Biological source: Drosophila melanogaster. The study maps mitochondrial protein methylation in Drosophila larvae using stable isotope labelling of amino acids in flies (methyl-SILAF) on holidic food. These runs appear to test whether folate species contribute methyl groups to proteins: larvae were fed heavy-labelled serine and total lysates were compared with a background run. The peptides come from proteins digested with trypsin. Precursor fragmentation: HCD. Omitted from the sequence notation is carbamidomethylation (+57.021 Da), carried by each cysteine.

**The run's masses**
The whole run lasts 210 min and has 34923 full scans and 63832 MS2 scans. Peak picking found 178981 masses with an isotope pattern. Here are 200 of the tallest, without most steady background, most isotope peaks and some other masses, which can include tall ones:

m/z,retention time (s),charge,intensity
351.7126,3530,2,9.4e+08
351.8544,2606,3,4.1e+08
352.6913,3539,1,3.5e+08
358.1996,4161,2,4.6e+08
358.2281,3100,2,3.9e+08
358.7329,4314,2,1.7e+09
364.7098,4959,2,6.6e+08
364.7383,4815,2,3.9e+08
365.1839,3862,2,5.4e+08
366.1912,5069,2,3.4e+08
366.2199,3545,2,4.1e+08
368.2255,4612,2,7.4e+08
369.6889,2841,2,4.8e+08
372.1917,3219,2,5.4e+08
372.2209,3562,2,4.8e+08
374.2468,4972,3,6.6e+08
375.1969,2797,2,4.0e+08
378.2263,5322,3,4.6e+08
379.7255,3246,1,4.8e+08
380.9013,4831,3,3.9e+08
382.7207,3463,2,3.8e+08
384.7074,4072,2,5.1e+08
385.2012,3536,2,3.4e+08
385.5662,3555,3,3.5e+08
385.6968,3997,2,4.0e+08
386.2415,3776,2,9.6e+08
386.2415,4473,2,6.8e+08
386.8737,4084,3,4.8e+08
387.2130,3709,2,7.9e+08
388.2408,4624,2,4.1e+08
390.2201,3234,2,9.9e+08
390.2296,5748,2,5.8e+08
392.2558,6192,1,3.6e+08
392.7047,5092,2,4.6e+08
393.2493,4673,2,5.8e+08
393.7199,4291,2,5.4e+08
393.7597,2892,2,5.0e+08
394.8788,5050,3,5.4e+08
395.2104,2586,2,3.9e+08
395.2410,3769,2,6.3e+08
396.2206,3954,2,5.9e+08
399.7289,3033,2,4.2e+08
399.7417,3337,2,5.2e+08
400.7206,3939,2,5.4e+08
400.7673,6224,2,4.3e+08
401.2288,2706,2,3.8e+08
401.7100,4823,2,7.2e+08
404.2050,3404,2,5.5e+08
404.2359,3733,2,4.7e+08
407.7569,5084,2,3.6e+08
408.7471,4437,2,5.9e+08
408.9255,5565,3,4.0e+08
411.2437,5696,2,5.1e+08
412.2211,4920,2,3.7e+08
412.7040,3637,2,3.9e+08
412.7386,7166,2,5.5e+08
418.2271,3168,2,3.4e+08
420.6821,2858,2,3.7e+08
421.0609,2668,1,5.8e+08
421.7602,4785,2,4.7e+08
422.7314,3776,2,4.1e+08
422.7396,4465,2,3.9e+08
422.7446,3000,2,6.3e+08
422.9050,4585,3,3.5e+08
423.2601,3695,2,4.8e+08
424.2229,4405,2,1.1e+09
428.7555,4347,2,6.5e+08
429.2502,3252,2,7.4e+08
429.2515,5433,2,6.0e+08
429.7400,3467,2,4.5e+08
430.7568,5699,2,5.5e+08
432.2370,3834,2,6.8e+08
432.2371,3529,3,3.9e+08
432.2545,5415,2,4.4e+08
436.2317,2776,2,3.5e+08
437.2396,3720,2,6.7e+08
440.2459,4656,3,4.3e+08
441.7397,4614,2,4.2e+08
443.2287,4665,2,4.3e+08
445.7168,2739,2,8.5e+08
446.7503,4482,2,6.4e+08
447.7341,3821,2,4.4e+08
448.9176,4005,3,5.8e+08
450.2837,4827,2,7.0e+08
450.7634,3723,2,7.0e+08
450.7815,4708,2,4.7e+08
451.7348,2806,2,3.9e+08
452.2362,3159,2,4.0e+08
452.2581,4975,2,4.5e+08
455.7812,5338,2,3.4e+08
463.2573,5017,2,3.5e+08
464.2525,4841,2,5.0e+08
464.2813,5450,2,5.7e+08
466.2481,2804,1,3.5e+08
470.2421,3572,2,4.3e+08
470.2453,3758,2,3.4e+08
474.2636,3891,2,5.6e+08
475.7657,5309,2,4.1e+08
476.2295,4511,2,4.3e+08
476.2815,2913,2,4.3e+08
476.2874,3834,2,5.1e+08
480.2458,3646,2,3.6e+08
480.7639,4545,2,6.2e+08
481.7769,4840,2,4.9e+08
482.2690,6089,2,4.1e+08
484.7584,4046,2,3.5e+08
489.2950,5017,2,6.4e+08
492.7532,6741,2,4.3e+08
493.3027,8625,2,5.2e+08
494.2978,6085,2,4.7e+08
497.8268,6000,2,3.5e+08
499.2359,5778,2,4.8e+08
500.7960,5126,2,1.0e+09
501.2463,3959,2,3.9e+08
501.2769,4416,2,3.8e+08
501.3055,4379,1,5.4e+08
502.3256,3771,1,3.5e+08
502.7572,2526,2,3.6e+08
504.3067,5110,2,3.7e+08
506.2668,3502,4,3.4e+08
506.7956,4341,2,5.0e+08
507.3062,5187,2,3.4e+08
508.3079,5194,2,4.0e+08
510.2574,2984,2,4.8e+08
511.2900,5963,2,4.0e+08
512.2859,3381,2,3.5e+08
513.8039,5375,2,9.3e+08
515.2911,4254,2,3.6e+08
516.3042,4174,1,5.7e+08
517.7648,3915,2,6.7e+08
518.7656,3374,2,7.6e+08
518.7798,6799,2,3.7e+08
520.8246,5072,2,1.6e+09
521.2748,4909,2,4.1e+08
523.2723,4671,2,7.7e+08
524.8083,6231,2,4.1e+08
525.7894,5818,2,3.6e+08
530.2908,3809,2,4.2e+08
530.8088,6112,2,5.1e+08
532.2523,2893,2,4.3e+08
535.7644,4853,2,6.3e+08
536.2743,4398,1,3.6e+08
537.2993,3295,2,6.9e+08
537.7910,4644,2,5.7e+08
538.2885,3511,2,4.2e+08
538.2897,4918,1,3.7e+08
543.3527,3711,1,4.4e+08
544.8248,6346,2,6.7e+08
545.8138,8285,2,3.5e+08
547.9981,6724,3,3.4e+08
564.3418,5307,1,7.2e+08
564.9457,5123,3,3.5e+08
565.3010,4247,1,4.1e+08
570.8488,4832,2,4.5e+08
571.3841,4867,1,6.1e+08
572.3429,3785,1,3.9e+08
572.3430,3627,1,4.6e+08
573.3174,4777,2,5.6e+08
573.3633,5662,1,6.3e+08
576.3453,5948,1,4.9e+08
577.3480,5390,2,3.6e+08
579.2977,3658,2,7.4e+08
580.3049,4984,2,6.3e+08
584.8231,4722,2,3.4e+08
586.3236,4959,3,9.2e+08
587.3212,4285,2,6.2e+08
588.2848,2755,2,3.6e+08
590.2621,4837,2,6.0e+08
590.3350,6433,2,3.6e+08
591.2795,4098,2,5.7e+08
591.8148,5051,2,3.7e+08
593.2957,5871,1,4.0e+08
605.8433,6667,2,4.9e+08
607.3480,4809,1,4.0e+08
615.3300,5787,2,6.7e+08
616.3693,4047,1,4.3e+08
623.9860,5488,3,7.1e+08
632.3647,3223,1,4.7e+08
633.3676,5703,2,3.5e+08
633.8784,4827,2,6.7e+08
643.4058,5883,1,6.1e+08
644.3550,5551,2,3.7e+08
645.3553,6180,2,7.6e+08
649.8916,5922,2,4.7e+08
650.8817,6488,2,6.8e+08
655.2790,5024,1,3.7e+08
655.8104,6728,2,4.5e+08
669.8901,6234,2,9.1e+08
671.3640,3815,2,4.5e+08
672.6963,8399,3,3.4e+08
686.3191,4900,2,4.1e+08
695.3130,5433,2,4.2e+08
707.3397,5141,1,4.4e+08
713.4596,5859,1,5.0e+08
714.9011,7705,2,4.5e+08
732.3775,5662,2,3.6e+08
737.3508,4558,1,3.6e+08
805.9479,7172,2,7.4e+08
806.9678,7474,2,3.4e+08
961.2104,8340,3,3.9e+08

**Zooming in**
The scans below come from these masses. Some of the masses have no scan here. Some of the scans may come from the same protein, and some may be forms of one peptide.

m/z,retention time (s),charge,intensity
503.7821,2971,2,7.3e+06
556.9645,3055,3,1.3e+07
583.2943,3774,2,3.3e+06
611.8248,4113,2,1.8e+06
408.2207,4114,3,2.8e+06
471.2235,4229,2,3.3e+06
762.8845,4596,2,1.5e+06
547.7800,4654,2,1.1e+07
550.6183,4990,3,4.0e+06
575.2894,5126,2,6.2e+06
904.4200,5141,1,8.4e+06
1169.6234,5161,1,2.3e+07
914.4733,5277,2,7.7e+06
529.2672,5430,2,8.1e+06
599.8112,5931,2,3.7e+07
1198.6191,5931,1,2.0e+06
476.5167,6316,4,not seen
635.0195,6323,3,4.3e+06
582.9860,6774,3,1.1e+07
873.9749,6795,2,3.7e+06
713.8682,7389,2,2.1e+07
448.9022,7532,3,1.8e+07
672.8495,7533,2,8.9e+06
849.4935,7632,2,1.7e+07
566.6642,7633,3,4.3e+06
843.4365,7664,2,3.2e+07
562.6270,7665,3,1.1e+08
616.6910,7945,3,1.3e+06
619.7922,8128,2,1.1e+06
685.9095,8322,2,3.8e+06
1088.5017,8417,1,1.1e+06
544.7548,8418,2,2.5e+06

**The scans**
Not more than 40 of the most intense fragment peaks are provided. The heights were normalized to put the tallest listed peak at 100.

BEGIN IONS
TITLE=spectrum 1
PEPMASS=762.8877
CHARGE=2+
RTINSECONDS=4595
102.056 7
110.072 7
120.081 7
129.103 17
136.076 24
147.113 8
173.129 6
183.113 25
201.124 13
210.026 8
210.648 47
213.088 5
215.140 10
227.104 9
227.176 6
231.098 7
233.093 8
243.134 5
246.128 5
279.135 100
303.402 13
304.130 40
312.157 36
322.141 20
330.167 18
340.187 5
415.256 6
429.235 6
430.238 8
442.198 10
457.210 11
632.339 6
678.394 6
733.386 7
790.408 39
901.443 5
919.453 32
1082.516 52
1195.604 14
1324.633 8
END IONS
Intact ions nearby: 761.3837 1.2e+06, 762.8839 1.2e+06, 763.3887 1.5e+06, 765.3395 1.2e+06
Marked peaks: y9 (1082.52) | y7 (790.41) | b3-H2O (312.16) | y8 (919.45) | b2-H2O (183.11) | Y immonium (136.08) | b3 (330.17) | y10 (1195.60) | b2 (201.12) | int EI-CO (215.14) | y11 (1324.63) | E immonium (102.06) | y6 (733.39) | int TE (231.10) | a2 (173.13) | y5 (632.34) | int EI (243.13) | y8-H2O (901.44) | int TE-H2O (213.09)
Peptide candidates:
1. VTEIYEGTSEIQR [secure, 99%]
Source protein: Short-chain specific acyl-CoA dehydrogenase, mitochondrial (Dmel\CG4860, Q9VGC2)

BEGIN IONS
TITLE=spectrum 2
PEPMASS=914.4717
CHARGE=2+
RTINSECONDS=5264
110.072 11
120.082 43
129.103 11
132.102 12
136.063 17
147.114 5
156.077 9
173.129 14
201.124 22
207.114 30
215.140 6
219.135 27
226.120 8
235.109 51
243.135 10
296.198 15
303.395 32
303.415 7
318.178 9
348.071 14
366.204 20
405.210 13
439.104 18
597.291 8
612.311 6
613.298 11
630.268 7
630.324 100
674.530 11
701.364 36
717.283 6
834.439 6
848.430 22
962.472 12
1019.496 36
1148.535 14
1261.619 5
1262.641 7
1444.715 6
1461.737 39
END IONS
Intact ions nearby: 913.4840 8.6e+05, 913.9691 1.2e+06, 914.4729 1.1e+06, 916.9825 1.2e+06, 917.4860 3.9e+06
Marked peaks: nothing assigned
Peptide candidates: no peptide assigned

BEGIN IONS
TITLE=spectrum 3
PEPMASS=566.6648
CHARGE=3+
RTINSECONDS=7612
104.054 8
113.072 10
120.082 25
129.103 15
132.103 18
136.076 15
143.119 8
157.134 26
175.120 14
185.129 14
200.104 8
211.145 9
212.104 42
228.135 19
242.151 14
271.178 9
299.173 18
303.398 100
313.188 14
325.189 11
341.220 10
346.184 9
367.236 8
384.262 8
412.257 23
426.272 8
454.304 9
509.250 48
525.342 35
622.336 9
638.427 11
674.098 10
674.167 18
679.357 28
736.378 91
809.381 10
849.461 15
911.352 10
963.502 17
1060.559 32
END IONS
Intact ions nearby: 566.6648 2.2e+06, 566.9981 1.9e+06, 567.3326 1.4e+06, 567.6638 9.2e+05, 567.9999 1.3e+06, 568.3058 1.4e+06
Marked peaks: y7 (736.38) | y4 (509.25) | int PN (212.10) | b6 (525.34) | y10 (1060.56) | y6 (679.36) | a2 (157.13) | b5 (412.26) | int NL (228.14) | int AGAV (299.17) | y9 (963.50) | Y immonium (136.08) | y8 (849.46) | b3 (242.15) | b4 (313.19) | b2 (185.13) | y1 (175.12) | int LPN (325.19) | b7 (638.43) | int GAVI (341.22) | y3 (346.18) | int LP (211.15) | y5 (622.34) | int AGA (200.10) | a5 (384.26)
Peptide candidates:
1. IAGAVILPNLGGIYNGR [secure, 99%]
Source protein: GH02075p (Tspo, Q9VPR1)

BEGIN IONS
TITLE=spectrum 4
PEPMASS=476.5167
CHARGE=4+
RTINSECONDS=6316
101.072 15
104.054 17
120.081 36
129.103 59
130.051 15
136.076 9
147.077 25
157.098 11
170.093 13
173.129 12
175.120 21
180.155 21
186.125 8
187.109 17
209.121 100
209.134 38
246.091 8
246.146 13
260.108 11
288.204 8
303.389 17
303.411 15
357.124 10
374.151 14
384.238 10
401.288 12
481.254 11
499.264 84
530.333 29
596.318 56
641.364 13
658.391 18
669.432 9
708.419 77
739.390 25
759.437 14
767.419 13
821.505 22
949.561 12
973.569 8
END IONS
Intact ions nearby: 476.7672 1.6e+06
Marked peaks: b4 (499.26) | y6 (708.42) | b5 (596.32) | y7 (821.51) | y1 (175.12) | M immonium (104.05) | Q immonium (101.07) | int NMQ (374.15) | y8 (949.56) | b4-H2O (481.25) | b3 (384.24)
Peptide candidates:
1. RINDPLNMQLPSHLVR [probable, 90%]
Source protein: Calcium uniporter protein, mitochondrial (MCU, Q8IQ70)

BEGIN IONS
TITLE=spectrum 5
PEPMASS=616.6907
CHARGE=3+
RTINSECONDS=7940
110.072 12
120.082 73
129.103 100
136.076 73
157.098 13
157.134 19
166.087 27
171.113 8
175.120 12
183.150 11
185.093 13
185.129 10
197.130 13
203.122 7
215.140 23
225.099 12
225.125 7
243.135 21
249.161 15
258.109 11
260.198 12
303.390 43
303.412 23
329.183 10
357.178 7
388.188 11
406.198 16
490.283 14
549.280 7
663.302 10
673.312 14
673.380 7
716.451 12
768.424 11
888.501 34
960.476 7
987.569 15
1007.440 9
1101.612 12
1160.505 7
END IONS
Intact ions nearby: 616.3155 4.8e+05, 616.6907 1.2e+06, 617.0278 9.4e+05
Marked peaks: y8 (888.50) | a2 (157.13) | y9 (987.57) | y4 (490.28) | b4-NH3++ (197.13) | y6 (716.45) | H immonium (110.07) | y1 (175.12) | y10 (1101.61) | y14++ (768.42) | b2 (185.13) | int PISHN (549.28)
Peptide candidates:
1. ALKPISHNVGDLLAMLR [secure, 99%]
Source protein: Calcium uniporter protein, mitochondrial (MCU, Q8IQ70)

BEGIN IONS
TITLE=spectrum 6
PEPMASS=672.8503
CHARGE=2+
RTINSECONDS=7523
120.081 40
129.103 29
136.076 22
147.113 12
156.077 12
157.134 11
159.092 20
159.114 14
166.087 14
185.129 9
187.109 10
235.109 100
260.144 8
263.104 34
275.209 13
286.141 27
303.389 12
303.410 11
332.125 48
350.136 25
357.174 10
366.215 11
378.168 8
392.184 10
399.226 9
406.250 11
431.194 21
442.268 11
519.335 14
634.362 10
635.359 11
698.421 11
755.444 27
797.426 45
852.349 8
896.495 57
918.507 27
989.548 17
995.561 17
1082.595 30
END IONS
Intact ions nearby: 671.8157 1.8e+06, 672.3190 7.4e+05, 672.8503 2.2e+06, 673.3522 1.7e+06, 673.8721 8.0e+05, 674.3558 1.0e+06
Marked peaks: a2 (235.11) | y7 (896.50) | b3-H2O (332.13) | y6 (797.43) | F immonium (120.08) | b2 (263.10) | y9 (1082.60) | y1-H2O (129.10) | b3 (350.14) | Y immonium (136.08) | b4-H2O (431.19) | y8 (995.56) | int SV-CO (159.11) | y4 (519.34) | y2 (275.21) | y1 (147.11) | y3 (406.25) | int SV (187.11) | int YDL (392.18) | y5 (634.36) | int MK (260.14) | int VYD (378.17)
Peptide candidates:
1. DFSVVYDLMKK [secure, 99%]
Source protein: 3-hydroxyisobutyrate dehydrogenase, mitochondrial (Hibadh, Q9V8M5)

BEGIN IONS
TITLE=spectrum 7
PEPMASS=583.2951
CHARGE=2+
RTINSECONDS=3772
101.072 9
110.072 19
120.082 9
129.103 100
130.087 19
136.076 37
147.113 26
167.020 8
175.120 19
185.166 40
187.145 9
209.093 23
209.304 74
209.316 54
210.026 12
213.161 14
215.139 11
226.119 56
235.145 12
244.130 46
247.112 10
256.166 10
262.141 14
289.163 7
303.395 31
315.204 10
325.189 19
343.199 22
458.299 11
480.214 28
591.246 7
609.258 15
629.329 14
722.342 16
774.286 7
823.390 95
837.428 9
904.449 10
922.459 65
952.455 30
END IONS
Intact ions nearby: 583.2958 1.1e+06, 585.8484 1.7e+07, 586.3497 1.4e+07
Marked peaks: y1-H2O (129.10) | y7 (823.39) | y8 (922.46) | b2-H2O (226.12) | b2 (244.13) | y4 (480.21) | y1 (147.11) | b3 (343.20) | y1-NH3 (130.09) | b3-H2O (325.19) | y6 (722.34) | y5 (609.26) | y2 (262.14) | int TL (215.14) | a3 (315.20) | b8 (904.45) | int TL-CO (187.15) | y5-H2O (591.25)
Peptide candidates:
1. DKVTLESMDK [secure, 99%]
Source protein: Calcium uniporter protein, mitochondrial (MCU, Q8IQ70)

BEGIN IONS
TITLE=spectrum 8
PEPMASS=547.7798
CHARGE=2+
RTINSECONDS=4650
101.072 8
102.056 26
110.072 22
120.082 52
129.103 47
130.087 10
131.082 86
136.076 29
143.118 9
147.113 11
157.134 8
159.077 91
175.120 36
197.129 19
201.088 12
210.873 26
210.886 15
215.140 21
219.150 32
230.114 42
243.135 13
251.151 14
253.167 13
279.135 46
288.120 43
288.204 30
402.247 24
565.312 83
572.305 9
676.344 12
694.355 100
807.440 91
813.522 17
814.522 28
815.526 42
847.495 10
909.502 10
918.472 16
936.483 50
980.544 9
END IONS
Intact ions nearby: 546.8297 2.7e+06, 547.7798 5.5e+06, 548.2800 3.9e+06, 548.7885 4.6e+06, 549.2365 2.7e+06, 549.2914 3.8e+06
Marked peaks: y5 (694.36) | y6 (807.44) | b2 (159.08) | a2 (131.08) | y4 (565.31) | y7 (936.48) | b3 (288.12) | y1 (175.12) | y2 (288.20) | Y immonium (136.08) | E immonium (102.06) | y3 (402.25) | int EL-CO (215.14) | y7-H2O (918.47) | int EL (243.14) | y5-H2O (676.34) | int AE (201.09)
Peptide candidates:
1. SAELEYNLR [secure, 99%]
Source protein: Calcium uniporter protein, mitochondrial (MCU, Q8IQ70)

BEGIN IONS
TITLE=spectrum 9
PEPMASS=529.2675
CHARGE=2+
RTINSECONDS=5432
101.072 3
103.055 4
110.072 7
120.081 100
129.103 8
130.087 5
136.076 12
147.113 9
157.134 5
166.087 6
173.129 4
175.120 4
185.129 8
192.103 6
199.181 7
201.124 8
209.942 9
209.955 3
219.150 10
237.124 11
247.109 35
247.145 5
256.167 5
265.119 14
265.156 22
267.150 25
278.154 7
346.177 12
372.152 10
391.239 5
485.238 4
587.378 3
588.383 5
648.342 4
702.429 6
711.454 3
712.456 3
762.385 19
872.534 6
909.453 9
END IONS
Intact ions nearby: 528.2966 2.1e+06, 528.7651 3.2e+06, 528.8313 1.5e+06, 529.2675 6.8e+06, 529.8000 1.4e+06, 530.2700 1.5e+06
Marked peaks: F immonium (120.08) | a2 (267.15) | y6 (762.39) | int NEQ (372.15) | y7 (909.45) | y1 (147.11) | y1-H2O (129.10) | y2 (278.15) | y3 (391.24) | y1-NH3 (130.09) | int NEQI (485.24) | y5 (648.34) | Q immonium (101.07)
Peptide candidates:
1. FFNEQIMK selected as M+1 [secure, 99%]
Source protein: 5-aminolevulinate synthase (Alas, Q8T4G6)

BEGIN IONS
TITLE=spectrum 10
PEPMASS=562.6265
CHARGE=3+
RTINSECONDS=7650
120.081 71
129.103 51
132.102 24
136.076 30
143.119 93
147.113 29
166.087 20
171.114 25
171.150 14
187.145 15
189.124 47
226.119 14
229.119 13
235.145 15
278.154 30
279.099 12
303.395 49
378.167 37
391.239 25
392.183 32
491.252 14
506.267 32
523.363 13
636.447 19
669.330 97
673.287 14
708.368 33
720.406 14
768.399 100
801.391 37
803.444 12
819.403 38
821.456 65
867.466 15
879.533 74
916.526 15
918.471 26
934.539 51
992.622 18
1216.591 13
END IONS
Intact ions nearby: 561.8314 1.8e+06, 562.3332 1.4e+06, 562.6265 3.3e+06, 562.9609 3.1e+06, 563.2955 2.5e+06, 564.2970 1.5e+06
Marked peaks: y6 (768.40) | y5 (669.33) | a2 (143.12) | F immonium (120.08) | y1-H2O (129.10) | b8 (819.40) | int VYD (378.17) | b8-H2O (801.39) | y4 (506.27) | int YDL (392.18) | Y immonium (136.08) | y2 (278.15) | y1 (147.11) | b9 (918.47) | b2 (171.11) | y3 (391.24) | y7 (867.47) | int VYDL (491.25) | y10 (1216.59) | int DL (229.12) | int YD (279.10)
Peptide candidates:
1. GLGNKDFSVVYDLMK [secure, 99%]
Source protein: 3-hydroxyisobutyrate dehydrogenase, mitochondrial (Hibadh, Q9V8M5)

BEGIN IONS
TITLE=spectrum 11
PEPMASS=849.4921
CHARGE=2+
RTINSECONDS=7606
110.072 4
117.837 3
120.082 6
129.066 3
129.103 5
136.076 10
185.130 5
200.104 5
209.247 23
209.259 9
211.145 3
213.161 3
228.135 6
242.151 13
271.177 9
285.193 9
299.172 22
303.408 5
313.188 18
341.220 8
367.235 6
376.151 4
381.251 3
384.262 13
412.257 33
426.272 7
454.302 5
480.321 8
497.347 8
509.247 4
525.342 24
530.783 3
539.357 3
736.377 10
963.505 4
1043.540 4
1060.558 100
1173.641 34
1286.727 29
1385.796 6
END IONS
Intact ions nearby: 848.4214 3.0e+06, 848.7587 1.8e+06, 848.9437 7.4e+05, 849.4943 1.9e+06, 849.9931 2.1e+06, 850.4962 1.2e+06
The same neutral mass as scan 3, at another charge and at about the same time. Recurring here: scan 3's b3, b4, b5, b6, y4, y7, y9 and y10.
Marked peaks: y10 (1060.56) | y11 (1173.64) | b5 (412.26) | y12 (1286.73) | b6 (525.34) | int AGAV (299.17) | b4 (313.19) | a5 (384.26) | b3 (242.15) | y7 (736.38) | Y immonium (136.08) | a4 (285.19) | int GAVI (341.22) | a6 (497.35) | int NL (228.14) | y13 (1385.80) | int AGA (200.10) | b2 (185.13) | y9 (963.51) | y10-NH3 (1043.54) | y4 (509.25) | y10++ (530.78) | int LP (211.15) | int VI (213.16) | int AG (129.07)
Peptide candidates:
1. IAGAVILPNLGGIYNGR [secure, 99%]
Source protein: GH02075p (Tspo, Q9VPR1)

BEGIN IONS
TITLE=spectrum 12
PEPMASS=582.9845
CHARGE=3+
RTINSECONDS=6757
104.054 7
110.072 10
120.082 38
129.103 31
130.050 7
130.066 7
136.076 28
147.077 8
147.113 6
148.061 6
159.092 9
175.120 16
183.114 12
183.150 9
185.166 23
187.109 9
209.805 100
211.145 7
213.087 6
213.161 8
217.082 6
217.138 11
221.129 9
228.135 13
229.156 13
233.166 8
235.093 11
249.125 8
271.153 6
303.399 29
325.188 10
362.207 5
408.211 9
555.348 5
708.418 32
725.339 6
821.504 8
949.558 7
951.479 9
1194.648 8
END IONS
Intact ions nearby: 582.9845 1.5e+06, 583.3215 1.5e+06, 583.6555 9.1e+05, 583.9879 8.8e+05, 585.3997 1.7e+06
Against scan 4, this peptide measures about 156.11 Da lighter. Recurring here: that scan's y1, y6, y7 and y8. Shifted by that mass: scan 4's b3 to 228.14 (b2 here).
Marked peaks: y6 (708.42) | y1 (175.12) | b2 (228.14) | H immonium (110.07) | y10 (1194.65) | y7 (821.50) | M immonium (104.05) | y8 (949.56)
Peptide candidates:
1. INDPLNMQLPSHLVR [probable, 90%]
Source protein: Calcium uniporter protein, mitochondrial (MCU, Q8IQ70)

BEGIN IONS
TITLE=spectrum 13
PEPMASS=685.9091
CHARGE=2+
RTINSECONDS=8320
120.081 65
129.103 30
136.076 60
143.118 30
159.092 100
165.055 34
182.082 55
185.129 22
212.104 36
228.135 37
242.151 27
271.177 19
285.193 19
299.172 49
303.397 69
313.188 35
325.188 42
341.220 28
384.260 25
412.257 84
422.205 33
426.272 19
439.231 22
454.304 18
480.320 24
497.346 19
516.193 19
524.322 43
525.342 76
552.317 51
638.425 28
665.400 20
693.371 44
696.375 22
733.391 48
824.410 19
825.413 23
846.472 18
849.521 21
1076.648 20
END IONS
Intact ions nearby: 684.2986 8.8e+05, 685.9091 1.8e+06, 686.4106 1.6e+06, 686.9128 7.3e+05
Against scan 11, this peptide measures about 327.17 Da lighter. Shared peaks include that scan's b2, b3, b4, b5 and b6. Shifted by that mass: that scan's y4 to 182.08 (y1 here), y10 to 733.39 (y7 here), y11 to 846.47 (y8 here).
Marked peaks: b5 (412.26) | b6 (525.34) | Y immonium (136.08) | y1 (182.08) | int PNLGGI (552.32) | int AGAV (299.17) | y7 (733.39) | int LPN (325.19) | int GAV (228.14) | b4 (313.19) | int GAVI (341.22) | b7 (638.43) | b3 (242.15) | a5 (384.26) | int PNLGG (439.23) | b2 (185.13) | b9 (849.52) | b12 (1076.65) | a4 (285.19) | a6 (497.35) | y8 (846.47)
Peptide candidates:
1. IAGAVILPNLGGIY [secure, 99%]
Source protein: GH02075p (Tspo, Q9VPR1)

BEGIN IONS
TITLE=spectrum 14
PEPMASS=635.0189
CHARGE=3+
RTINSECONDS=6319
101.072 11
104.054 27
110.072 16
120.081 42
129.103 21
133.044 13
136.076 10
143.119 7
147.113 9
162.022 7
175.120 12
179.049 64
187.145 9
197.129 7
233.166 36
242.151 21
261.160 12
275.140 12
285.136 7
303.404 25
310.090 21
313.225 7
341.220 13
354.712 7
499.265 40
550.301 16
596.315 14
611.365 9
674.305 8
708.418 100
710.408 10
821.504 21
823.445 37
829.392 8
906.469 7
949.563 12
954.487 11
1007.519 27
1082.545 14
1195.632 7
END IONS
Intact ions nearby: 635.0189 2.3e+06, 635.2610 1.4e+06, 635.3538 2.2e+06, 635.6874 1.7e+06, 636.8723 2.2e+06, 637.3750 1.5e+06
The same neutral mass as scan 4, in a different charge state and at about the same time. Recurring here: that scan's b4, b5, y1, y6, y7 and y8.
Marked peaks: y6 (708.42) | b4 (499.27) | b7 (823.45) | M immonium (104.05) | y7 (821.50) | int QL (242.15) | H immonium (110.07) | b9 (1082.55) | b5 (596.32) | y1 (175.12) | y8 (949.56) | Q immonium (101.07) | b8 (954.49) | y5 (611.37) | b10 (1195.63) | y6++ (354.71)
Peptide candidates:
1. RINDPLNMQLPSHLVR [secure, 99%]
Source protein: Calcium uniporter protein, mitochondrial (MCU, Q8IQ70)

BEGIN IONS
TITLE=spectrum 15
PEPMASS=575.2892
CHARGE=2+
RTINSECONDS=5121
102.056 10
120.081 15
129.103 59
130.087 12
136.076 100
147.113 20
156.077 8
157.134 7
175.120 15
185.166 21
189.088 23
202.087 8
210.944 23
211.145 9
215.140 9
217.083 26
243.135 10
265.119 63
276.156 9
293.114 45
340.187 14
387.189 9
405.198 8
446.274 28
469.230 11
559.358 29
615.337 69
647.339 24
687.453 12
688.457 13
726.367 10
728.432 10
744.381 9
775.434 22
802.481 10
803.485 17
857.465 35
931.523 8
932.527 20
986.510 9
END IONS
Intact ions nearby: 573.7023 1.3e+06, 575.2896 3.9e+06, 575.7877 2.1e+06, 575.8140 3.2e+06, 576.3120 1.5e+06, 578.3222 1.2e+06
Marked peaks: Y immonium (136.08) | y5 (615.34) | a2 (265.12) | y1-H2O (129.10) | b2 (293.11) | y7 (857.47) | y1 (147.11) | int LEP (340.19) | y1-NH3 (130.09) | int ELEP (469.23) | int EL (243.14) | E immonium (102.06) | y6-H2O (726.37) | int EL-CO (215.14) | int PL (211.15) | y8 (986.51) | y6 (744.38) | y2 (276.16) | y3-H2O (387.19) | y3 (405.20)
Peptide candidates:
1. YELEPLEEK [secure, 99%]
Source protein: Calcium uniporter protein, mitochondrial (MCU, Q8IQ70)

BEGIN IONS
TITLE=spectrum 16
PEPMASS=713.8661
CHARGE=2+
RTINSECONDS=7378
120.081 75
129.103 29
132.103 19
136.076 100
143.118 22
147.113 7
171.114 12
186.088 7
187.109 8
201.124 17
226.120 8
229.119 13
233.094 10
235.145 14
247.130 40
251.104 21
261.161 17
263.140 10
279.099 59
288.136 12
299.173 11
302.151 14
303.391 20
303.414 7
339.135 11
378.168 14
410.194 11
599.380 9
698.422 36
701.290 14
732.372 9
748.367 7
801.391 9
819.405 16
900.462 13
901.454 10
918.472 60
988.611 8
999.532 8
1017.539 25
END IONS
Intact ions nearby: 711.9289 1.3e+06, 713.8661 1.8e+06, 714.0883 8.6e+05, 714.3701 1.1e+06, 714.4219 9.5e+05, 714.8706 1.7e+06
Against scan 10, the neutral mass is about 259.14 Da lighter. Shared peaks include that scan's b2, b8 and b9. Moved by the same mass: that scan's y3 to 132.10 (y1 here), y4 to 247.13 (y2 here), y5 to 410.19 (y3 here).
Marked peaks: Y immonium (136.08) | F immonium (120.08) | b9 (918.47) | int YD (279.10) | y2 (247.13) | b10 (1017.54) | a2 (143.12) | int YD-CO (251.10) | y1 (132.10) | b8 (819.41) | int VY-CO (235.15) | int VYD (378.17) | y2-H2O (229.12) | b9-H2O (900.46) | b2 (171.11) | y3 (410.19) | b9-NH3 (901.45) | int VY (263.14) | b8-H2O (801.39) | b7 (732.37) | b10-H2O (999.53) | int SV (187.11)
Peptide candidates:
1. GLGNKDFSVVYDL [secure, 99%]
Source protein: 3-hydroxyisobutyrate dehydrogenase, mitochondrial (Hibadh, Q9V8M5)

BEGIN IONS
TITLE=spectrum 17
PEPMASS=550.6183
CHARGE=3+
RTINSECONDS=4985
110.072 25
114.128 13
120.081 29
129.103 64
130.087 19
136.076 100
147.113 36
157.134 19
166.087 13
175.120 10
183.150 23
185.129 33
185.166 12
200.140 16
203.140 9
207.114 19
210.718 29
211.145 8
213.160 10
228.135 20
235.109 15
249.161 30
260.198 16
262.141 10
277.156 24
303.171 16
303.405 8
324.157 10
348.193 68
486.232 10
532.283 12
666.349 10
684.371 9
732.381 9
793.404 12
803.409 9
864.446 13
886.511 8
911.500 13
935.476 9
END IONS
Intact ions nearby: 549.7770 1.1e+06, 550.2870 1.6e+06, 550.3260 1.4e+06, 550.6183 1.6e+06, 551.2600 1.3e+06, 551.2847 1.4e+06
Marked peaks: Y immonium (136.08) | y1-H2O (129.10) | y1 (147.11) | F immonium (120.08) | H immonium (110.07) | y1-NH3 (130.09) | y2 (260.20) | y5 (666.35) | y6 (803.41) | b2-NH3 (211.15)
Peptide candidates:
1. KVQFDVEHYNELK selected as M+1 [probable, 85%]
Source protein: Calcium uniporter protein, mitochondrial (MCU, Q8IQ70)

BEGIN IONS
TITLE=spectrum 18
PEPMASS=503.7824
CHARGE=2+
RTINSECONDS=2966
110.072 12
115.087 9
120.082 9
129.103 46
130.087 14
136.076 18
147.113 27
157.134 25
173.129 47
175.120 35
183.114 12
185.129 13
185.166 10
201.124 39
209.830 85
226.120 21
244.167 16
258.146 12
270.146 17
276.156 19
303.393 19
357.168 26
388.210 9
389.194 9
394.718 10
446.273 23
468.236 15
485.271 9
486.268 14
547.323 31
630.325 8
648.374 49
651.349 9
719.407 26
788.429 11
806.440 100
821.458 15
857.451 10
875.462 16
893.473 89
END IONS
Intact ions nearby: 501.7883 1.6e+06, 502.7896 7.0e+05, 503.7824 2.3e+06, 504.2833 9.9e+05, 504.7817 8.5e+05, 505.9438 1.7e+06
Marked peaks: y9 (806.44) | y10 (893.47) | y7 (648.37) | a2 (173.13) | y1-H2O (129.10) | b2 (201.12) | y6 (547.32) | y1 (147.11) | y8 (719.41) | b3-H2O (270.15) | y10-H2O (875.46) | y1-NH3 (130.09) | b2-H2O (183.11) | y9-H2O (788.43) | y9-H2O++ (394.72)
Peptide candidates:
1. LSSATGGSKAK [secure, 99%]
Source protein: WD repeat-containing protein 37 (Wdr37, Q9VE73)

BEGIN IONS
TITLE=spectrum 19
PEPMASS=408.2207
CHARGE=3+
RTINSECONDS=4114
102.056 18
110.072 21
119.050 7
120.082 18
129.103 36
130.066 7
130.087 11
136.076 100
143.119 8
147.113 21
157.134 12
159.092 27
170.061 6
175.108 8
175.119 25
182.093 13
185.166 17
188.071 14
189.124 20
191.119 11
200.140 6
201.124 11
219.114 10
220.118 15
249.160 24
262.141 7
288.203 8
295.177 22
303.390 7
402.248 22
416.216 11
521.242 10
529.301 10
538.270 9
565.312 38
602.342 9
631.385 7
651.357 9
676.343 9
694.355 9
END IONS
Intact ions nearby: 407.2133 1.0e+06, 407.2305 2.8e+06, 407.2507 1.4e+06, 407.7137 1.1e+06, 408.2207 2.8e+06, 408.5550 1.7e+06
Compared with scan 8, this peptide measures about 128.10 Da heavier. Shared peaks include that scan's y1, y2, y3, y4 and y5. Moved by the same mass: scan 8's b3 to 416.22 (b4 here).
Marked peaks: Y immonium (136.08) | y4 (565.31) | y1 (175.12) | y3 (402.25) | E immonium (102.06) | b4 (416.22) | b5 (529.30) | y5-H2O (676.34) | y5 (694.36) | y2 (288.20)
Peptide candidates:
1. KSAELEYNLR [secure, 99%]
Source protein: Calcium uniporter protein, mitochondrial (MCU, Q8IQ70)

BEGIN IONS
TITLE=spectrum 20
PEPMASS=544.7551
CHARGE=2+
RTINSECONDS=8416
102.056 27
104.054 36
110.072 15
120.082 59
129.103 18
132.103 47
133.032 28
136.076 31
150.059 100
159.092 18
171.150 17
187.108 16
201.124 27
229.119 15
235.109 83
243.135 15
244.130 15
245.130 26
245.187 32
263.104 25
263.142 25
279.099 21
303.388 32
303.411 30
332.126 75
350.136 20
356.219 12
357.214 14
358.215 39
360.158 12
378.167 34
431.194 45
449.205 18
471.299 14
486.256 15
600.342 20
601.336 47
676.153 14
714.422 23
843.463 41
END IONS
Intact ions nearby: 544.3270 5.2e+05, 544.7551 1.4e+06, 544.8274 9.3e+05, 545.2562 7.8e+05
Against scan 6, this peptide measures about 256.19 Da lighter. Recurring here: scan 6's b2 and b3. Moved by the same mass: that scan's y3 to 150.06 (y1 here), y4 to 263.14 (y2 here), y5 to 378.17 (y3 here).
Marked peaks: y1 (150.06) | a2 (235.11) | b3-H2O (332.13) | F immonium (120.08) | b4-H2O (431.19) | M immonium (104.05) | y3 (378.17) | Y immonium (136.08) | int DL-CO (201.12) | y2 (263.14) | b2 (263.10) | int YD (279.10) | b3 (350.14) | b4 (449.21) | int SV (187.11) | int DL (229.12) | y3-H2O (360.16)
Peptide candidates:
1. DFSVVYDLM [secure, 99%]
Source protein: 3-hydroxyisobutyrate dehydrogenase, mitochondrial (Hibadh, Q9V8M5)

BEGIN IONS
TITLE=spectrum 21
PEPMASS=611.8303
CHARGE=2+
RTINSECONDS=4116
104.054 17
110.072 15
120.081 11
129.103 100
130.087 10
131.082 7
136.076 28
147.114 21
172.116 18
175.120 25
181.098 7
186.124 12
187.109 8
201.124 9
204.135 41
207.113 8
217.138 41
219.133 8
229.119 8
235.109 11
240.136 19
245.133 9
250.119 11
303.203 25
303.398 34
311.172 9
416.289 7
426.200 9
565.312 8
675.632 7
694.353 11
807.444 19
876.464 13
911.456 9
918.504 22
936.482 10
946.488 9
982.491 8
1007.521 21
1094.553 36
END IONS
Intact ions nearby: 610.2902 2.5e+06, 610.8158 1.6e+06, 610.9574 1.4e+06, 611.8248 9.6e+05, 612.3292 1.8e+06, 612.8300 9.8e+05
Same neutral mass as scan 19, at another charge and at about the same time. Shared peaks include that scan's y1, y4 and y5.
Marked peaks: y9 (1094.55) | Y immonium (136.08) | y1 (175.12) | y8 (1007.52) | y6 (807.44) | y5 (694.35) | y7 (936.48) | y4 (565.31)
Peptide candidates:
1. KSAELEYNLR [secure, 99%]
Source protein: Calcium uniporter protein, mitochondrial (MCU, Q8IQ70)

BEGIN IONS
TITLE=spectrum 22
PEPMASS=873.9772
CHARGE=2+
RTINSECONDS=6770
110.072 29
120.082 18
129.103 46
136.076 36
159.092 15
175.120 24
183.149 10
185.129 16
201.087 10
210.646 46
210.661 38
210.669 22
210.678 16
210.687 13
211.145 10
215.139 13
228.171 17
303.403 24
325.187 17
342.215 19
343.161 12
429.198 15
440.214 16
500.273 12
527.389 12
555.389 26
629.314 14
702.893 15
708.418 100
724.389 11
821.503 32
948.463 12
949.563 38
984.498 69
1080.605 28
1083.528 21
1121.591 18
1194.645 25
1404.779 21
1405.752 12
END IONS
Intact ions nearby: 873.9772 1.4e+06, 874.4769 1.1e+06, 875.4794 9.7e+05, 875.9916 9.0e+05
Same neutral mass as scan 12, in a different charge state and at about the same time. Recurring here: scan 12's y1, y6, y7, y8 and y10.
Marked peaks: y6 (708.42) | y8 (949.56) | y7 (821.50) | H immonium (110.07) | y9 (1080.61) | y10 (1194.65) | y1 (175.12) | y12 (1404.78) | int PLN (325.19) | b4 (440.21) | y12++ (702.89) | b3 (343.16)
Peptide candidates:
1. INDPLNMQLPSHLVR [secure, 99%]
Source protein: Calcium uniporter protein, mitochondrial (MCU, Q8IQ70)

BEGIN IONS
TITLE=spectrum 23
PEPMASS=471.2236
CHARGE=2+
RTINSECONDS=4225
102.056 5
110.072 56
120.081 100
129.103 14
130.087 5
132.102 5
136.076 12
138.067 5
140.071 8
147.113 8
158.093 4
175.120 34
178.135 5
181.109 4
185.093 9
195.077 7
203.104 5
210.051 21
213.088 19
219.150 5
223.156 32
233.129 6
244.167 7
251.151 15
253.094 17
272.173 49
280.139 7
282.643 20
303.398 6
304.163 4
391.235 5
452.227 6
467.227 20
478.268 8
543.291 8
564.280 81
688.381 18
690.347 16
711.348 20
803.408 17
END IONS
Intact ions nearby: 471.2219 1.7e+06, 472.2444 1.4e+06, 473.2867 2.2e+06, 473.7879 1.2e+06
Marked peaks: F immonium (120.08) | y4 (564.28) | y1 (175.12) | y4++ (282.64) | y3 (467.23) | y5 (711.35) | b2-H2O (213.09) | Y immonium (136.08) | a2 (203.10) | a1 (102.06) | y2 (304.16) | y1-NH3 (158.09)
Peptide candidates:
1. ETFPYER [secure, 99%]
Source protein: 5-aminolevulinate synthase (Alas, Q8T4G6)

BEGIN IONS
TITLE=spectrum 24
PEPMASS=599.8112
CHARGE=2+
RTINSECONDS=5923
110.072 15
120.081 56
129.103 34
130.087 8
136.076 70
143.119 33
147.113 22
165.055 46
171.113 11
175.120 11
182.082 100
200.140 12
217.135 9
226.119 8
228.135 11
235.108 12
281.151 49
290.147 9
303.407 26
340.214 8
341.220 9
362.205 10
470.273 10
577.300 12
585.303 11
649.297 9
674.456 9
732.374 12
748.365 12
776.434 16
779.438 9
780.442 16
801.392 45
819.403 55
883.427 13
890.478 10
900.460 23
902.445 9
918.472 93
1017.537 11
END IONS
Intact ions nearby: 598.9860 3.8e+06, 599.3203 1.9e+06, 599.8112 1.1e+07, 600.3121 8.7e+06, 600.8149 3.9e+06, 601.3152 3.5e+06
Compared with scan 16, this peptide measures about 228.11 Da lighter. Shared peaks include that scan's b2, b7, b8, b9 and b10. Moved by the same mass: that scan's y3 to 182.08 (y1 here).
Marked peaks: y1 (182.08) | b9 (918.47) | Y immonium (136.08) | F immonium (120.08) | b8 (819.40) | y2 (281.15) | b8-H2O (801.39) | a2 (143.12) | b9-H2O (900.46) | b7 (732.37) | int FS (235.11) | a3 (200.14) | b6 (585.30) | b3 (228.14) | b10 (1017.54) | b2 (171.11) | a9 (890.48) | b5 (470.27)
Peptide candidates:
1. GLGNKDFSVVY [secure, 99%]
Source protein: 3-hydroxyisobutyrate dehydrogenase, mitochondrial (Hibadh, Q9V8M5)

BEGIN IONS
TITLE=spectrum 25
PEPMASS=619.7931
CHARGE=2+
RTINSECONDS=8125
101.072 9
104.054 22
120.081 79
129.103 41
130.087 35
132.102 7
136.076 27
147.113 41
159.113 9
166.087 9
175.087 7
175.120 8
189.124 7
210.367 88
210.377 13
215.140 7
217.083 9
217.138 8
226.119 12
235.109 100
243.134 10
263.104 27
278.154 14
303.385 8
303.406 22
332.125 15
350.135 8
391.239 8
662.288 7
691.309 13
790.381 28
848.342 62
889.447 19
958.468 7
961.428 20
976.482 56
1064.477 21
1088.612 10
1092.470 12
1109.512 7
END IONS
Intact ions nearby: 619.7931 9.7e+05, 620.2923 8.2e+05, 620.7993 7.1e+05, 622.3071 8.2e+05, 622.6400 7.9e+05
Against scan 6, this peptide measures about 106.11 Da lighter. Shared peaks include scan 6's b2, b3 and y1. Moved by the same mass: that scan's y6 to 691.31 (y5 here), y7 to 790.38 (y6 here), y8 to 889.45 (y7 here), y9 to 976.48 (y8 here).
Marked peaks: a2 (235.11) | F immonium (120.08) | b7 (848.34) | y8 (976.48) | y1-H2O (129.10) | y1 (147.11) | y1-NH3 (130.09) | y6 (790.38) | b2 (263.10) | Y immonium (136.08) | M immonium (104.05) | a9 (1064.48) | b8 (961.43) | y7 (889.45) | b3-H2O (332.13) | y2 (278.15) | y5 (691.31) | b9 (1092.47) | b3 (350.14) | y3 (391.24) | y8-H2O (958.47)
Peptide candidates:
1. DFSVVYDLMK with a sodium ion in place of a proton (+21.982 Da) (unlocalised) [probable, 90%]
Source protein: 3-hydroxyisobutyrate dehydrogenase, mitochondrial (Hibadh, Q9V8M5)

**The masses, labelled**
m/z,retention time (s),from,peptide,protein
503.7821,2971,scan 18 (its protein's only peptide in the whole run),LSSATGGSKAK,Wdr37 (rests on one peptide)
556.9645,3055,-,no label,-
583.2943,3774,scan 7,DKVTLESMDK,MCU
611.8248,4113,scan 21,KSAELEYNLR,MCU
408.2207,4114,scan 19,KSAELEYNLR,MCU
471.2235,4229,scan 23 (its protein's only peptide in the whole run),ETFPYER,Alas (rests on one peptide)
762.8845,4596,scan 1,VTEIYEGTSEIQR,"Short-chain specific acyl-CoA dehydrogenase, mitochondrial (Q9VGC2)"
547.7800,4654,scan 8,SAELEYNLR,MCU
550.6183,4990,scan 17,KVQFDVEHYNELK selected as M+1,MCU
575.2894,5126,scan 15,YELEPLEEK,MCU
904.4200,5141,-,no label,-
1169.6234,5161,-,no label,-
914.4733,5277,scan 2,no label,-
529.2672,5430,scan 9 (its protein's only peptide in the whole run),FFNEQIMK selected as M+1,Alas (rests on one peptide)
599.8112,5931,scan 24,GLGNKDFSVVY,Hibadh
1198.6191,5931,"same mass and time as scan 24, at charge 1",GLGNKDFSVVY,Hibadh
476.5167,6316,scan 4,RINDPLNMQLPSHLVR,MCU
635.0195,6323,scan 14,RINDPLNMQLPSHLVR,MCU
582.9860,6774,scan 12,INDPLNMQLPSHLVR,MCU
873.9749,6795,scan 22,INDPLNMQLPSHLVR,MCU
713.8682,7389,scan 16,GLGNKDFSVVYDL,Hibadh
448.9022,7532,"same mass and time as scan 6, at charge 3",DFSVVYDLMKK,Hibadh
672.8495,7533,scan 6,DFSVVYDLMKK,Hibadh
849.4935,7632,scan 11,IAGAVILPNLGGIYNGR,Tspo
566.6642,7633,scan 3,IAGAVILPNLGGIYNGR,Tspo
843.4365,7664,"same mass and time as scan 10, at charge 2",GLGNKDFSVVYDLMK,Hibadh
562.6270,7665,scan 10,GLGNKDFSVVYDLMK,Hibadh
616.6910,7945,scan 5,ALKPISHNVGDLLAMLR,MCU
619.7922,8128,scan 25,DFSVVYDLMK + a sodium ion in place of a proton (+21.982 Da) (site open),Hibadh
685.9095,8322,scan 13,IAGAVILPNLGGIY,Tspo
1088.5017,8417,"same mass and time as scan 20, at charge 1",DFSVVYDLM,Hibadh
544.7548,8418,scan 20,DFSVVYDLM,Hibadh

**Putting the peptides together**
- Scans 3, 11 and 13: 2 peptides of GH02075p (Tspo, Q9VPR1). These scans cover residues 13-29 of its 185 residues.
- Scans 4, 5, 7, 8, 12, 14, 15, 17, 19, 21 and 22: 8 peptides of Calcium uniporter protein, mitochondrial (MCU, Q8IQ70). These scans cover residues 99-115, 165-174, 211-219, 308-320 and 322-347 of its 366 residues.
- Scans 6, 10, 16, 20, 24 and 25: 6 peptides of 3-hydroxyisobutyrate dehydrogenase, mitochondrial (Hibadh, Q9V8M5). These scans cover residues 304-319 of its 324 residues.
- Scans 9 and 23: 2 peptides of 5-aminolevulinate synthase (Alas, Q8T4G6). These scans cover residues 91-105 of its 539 residues.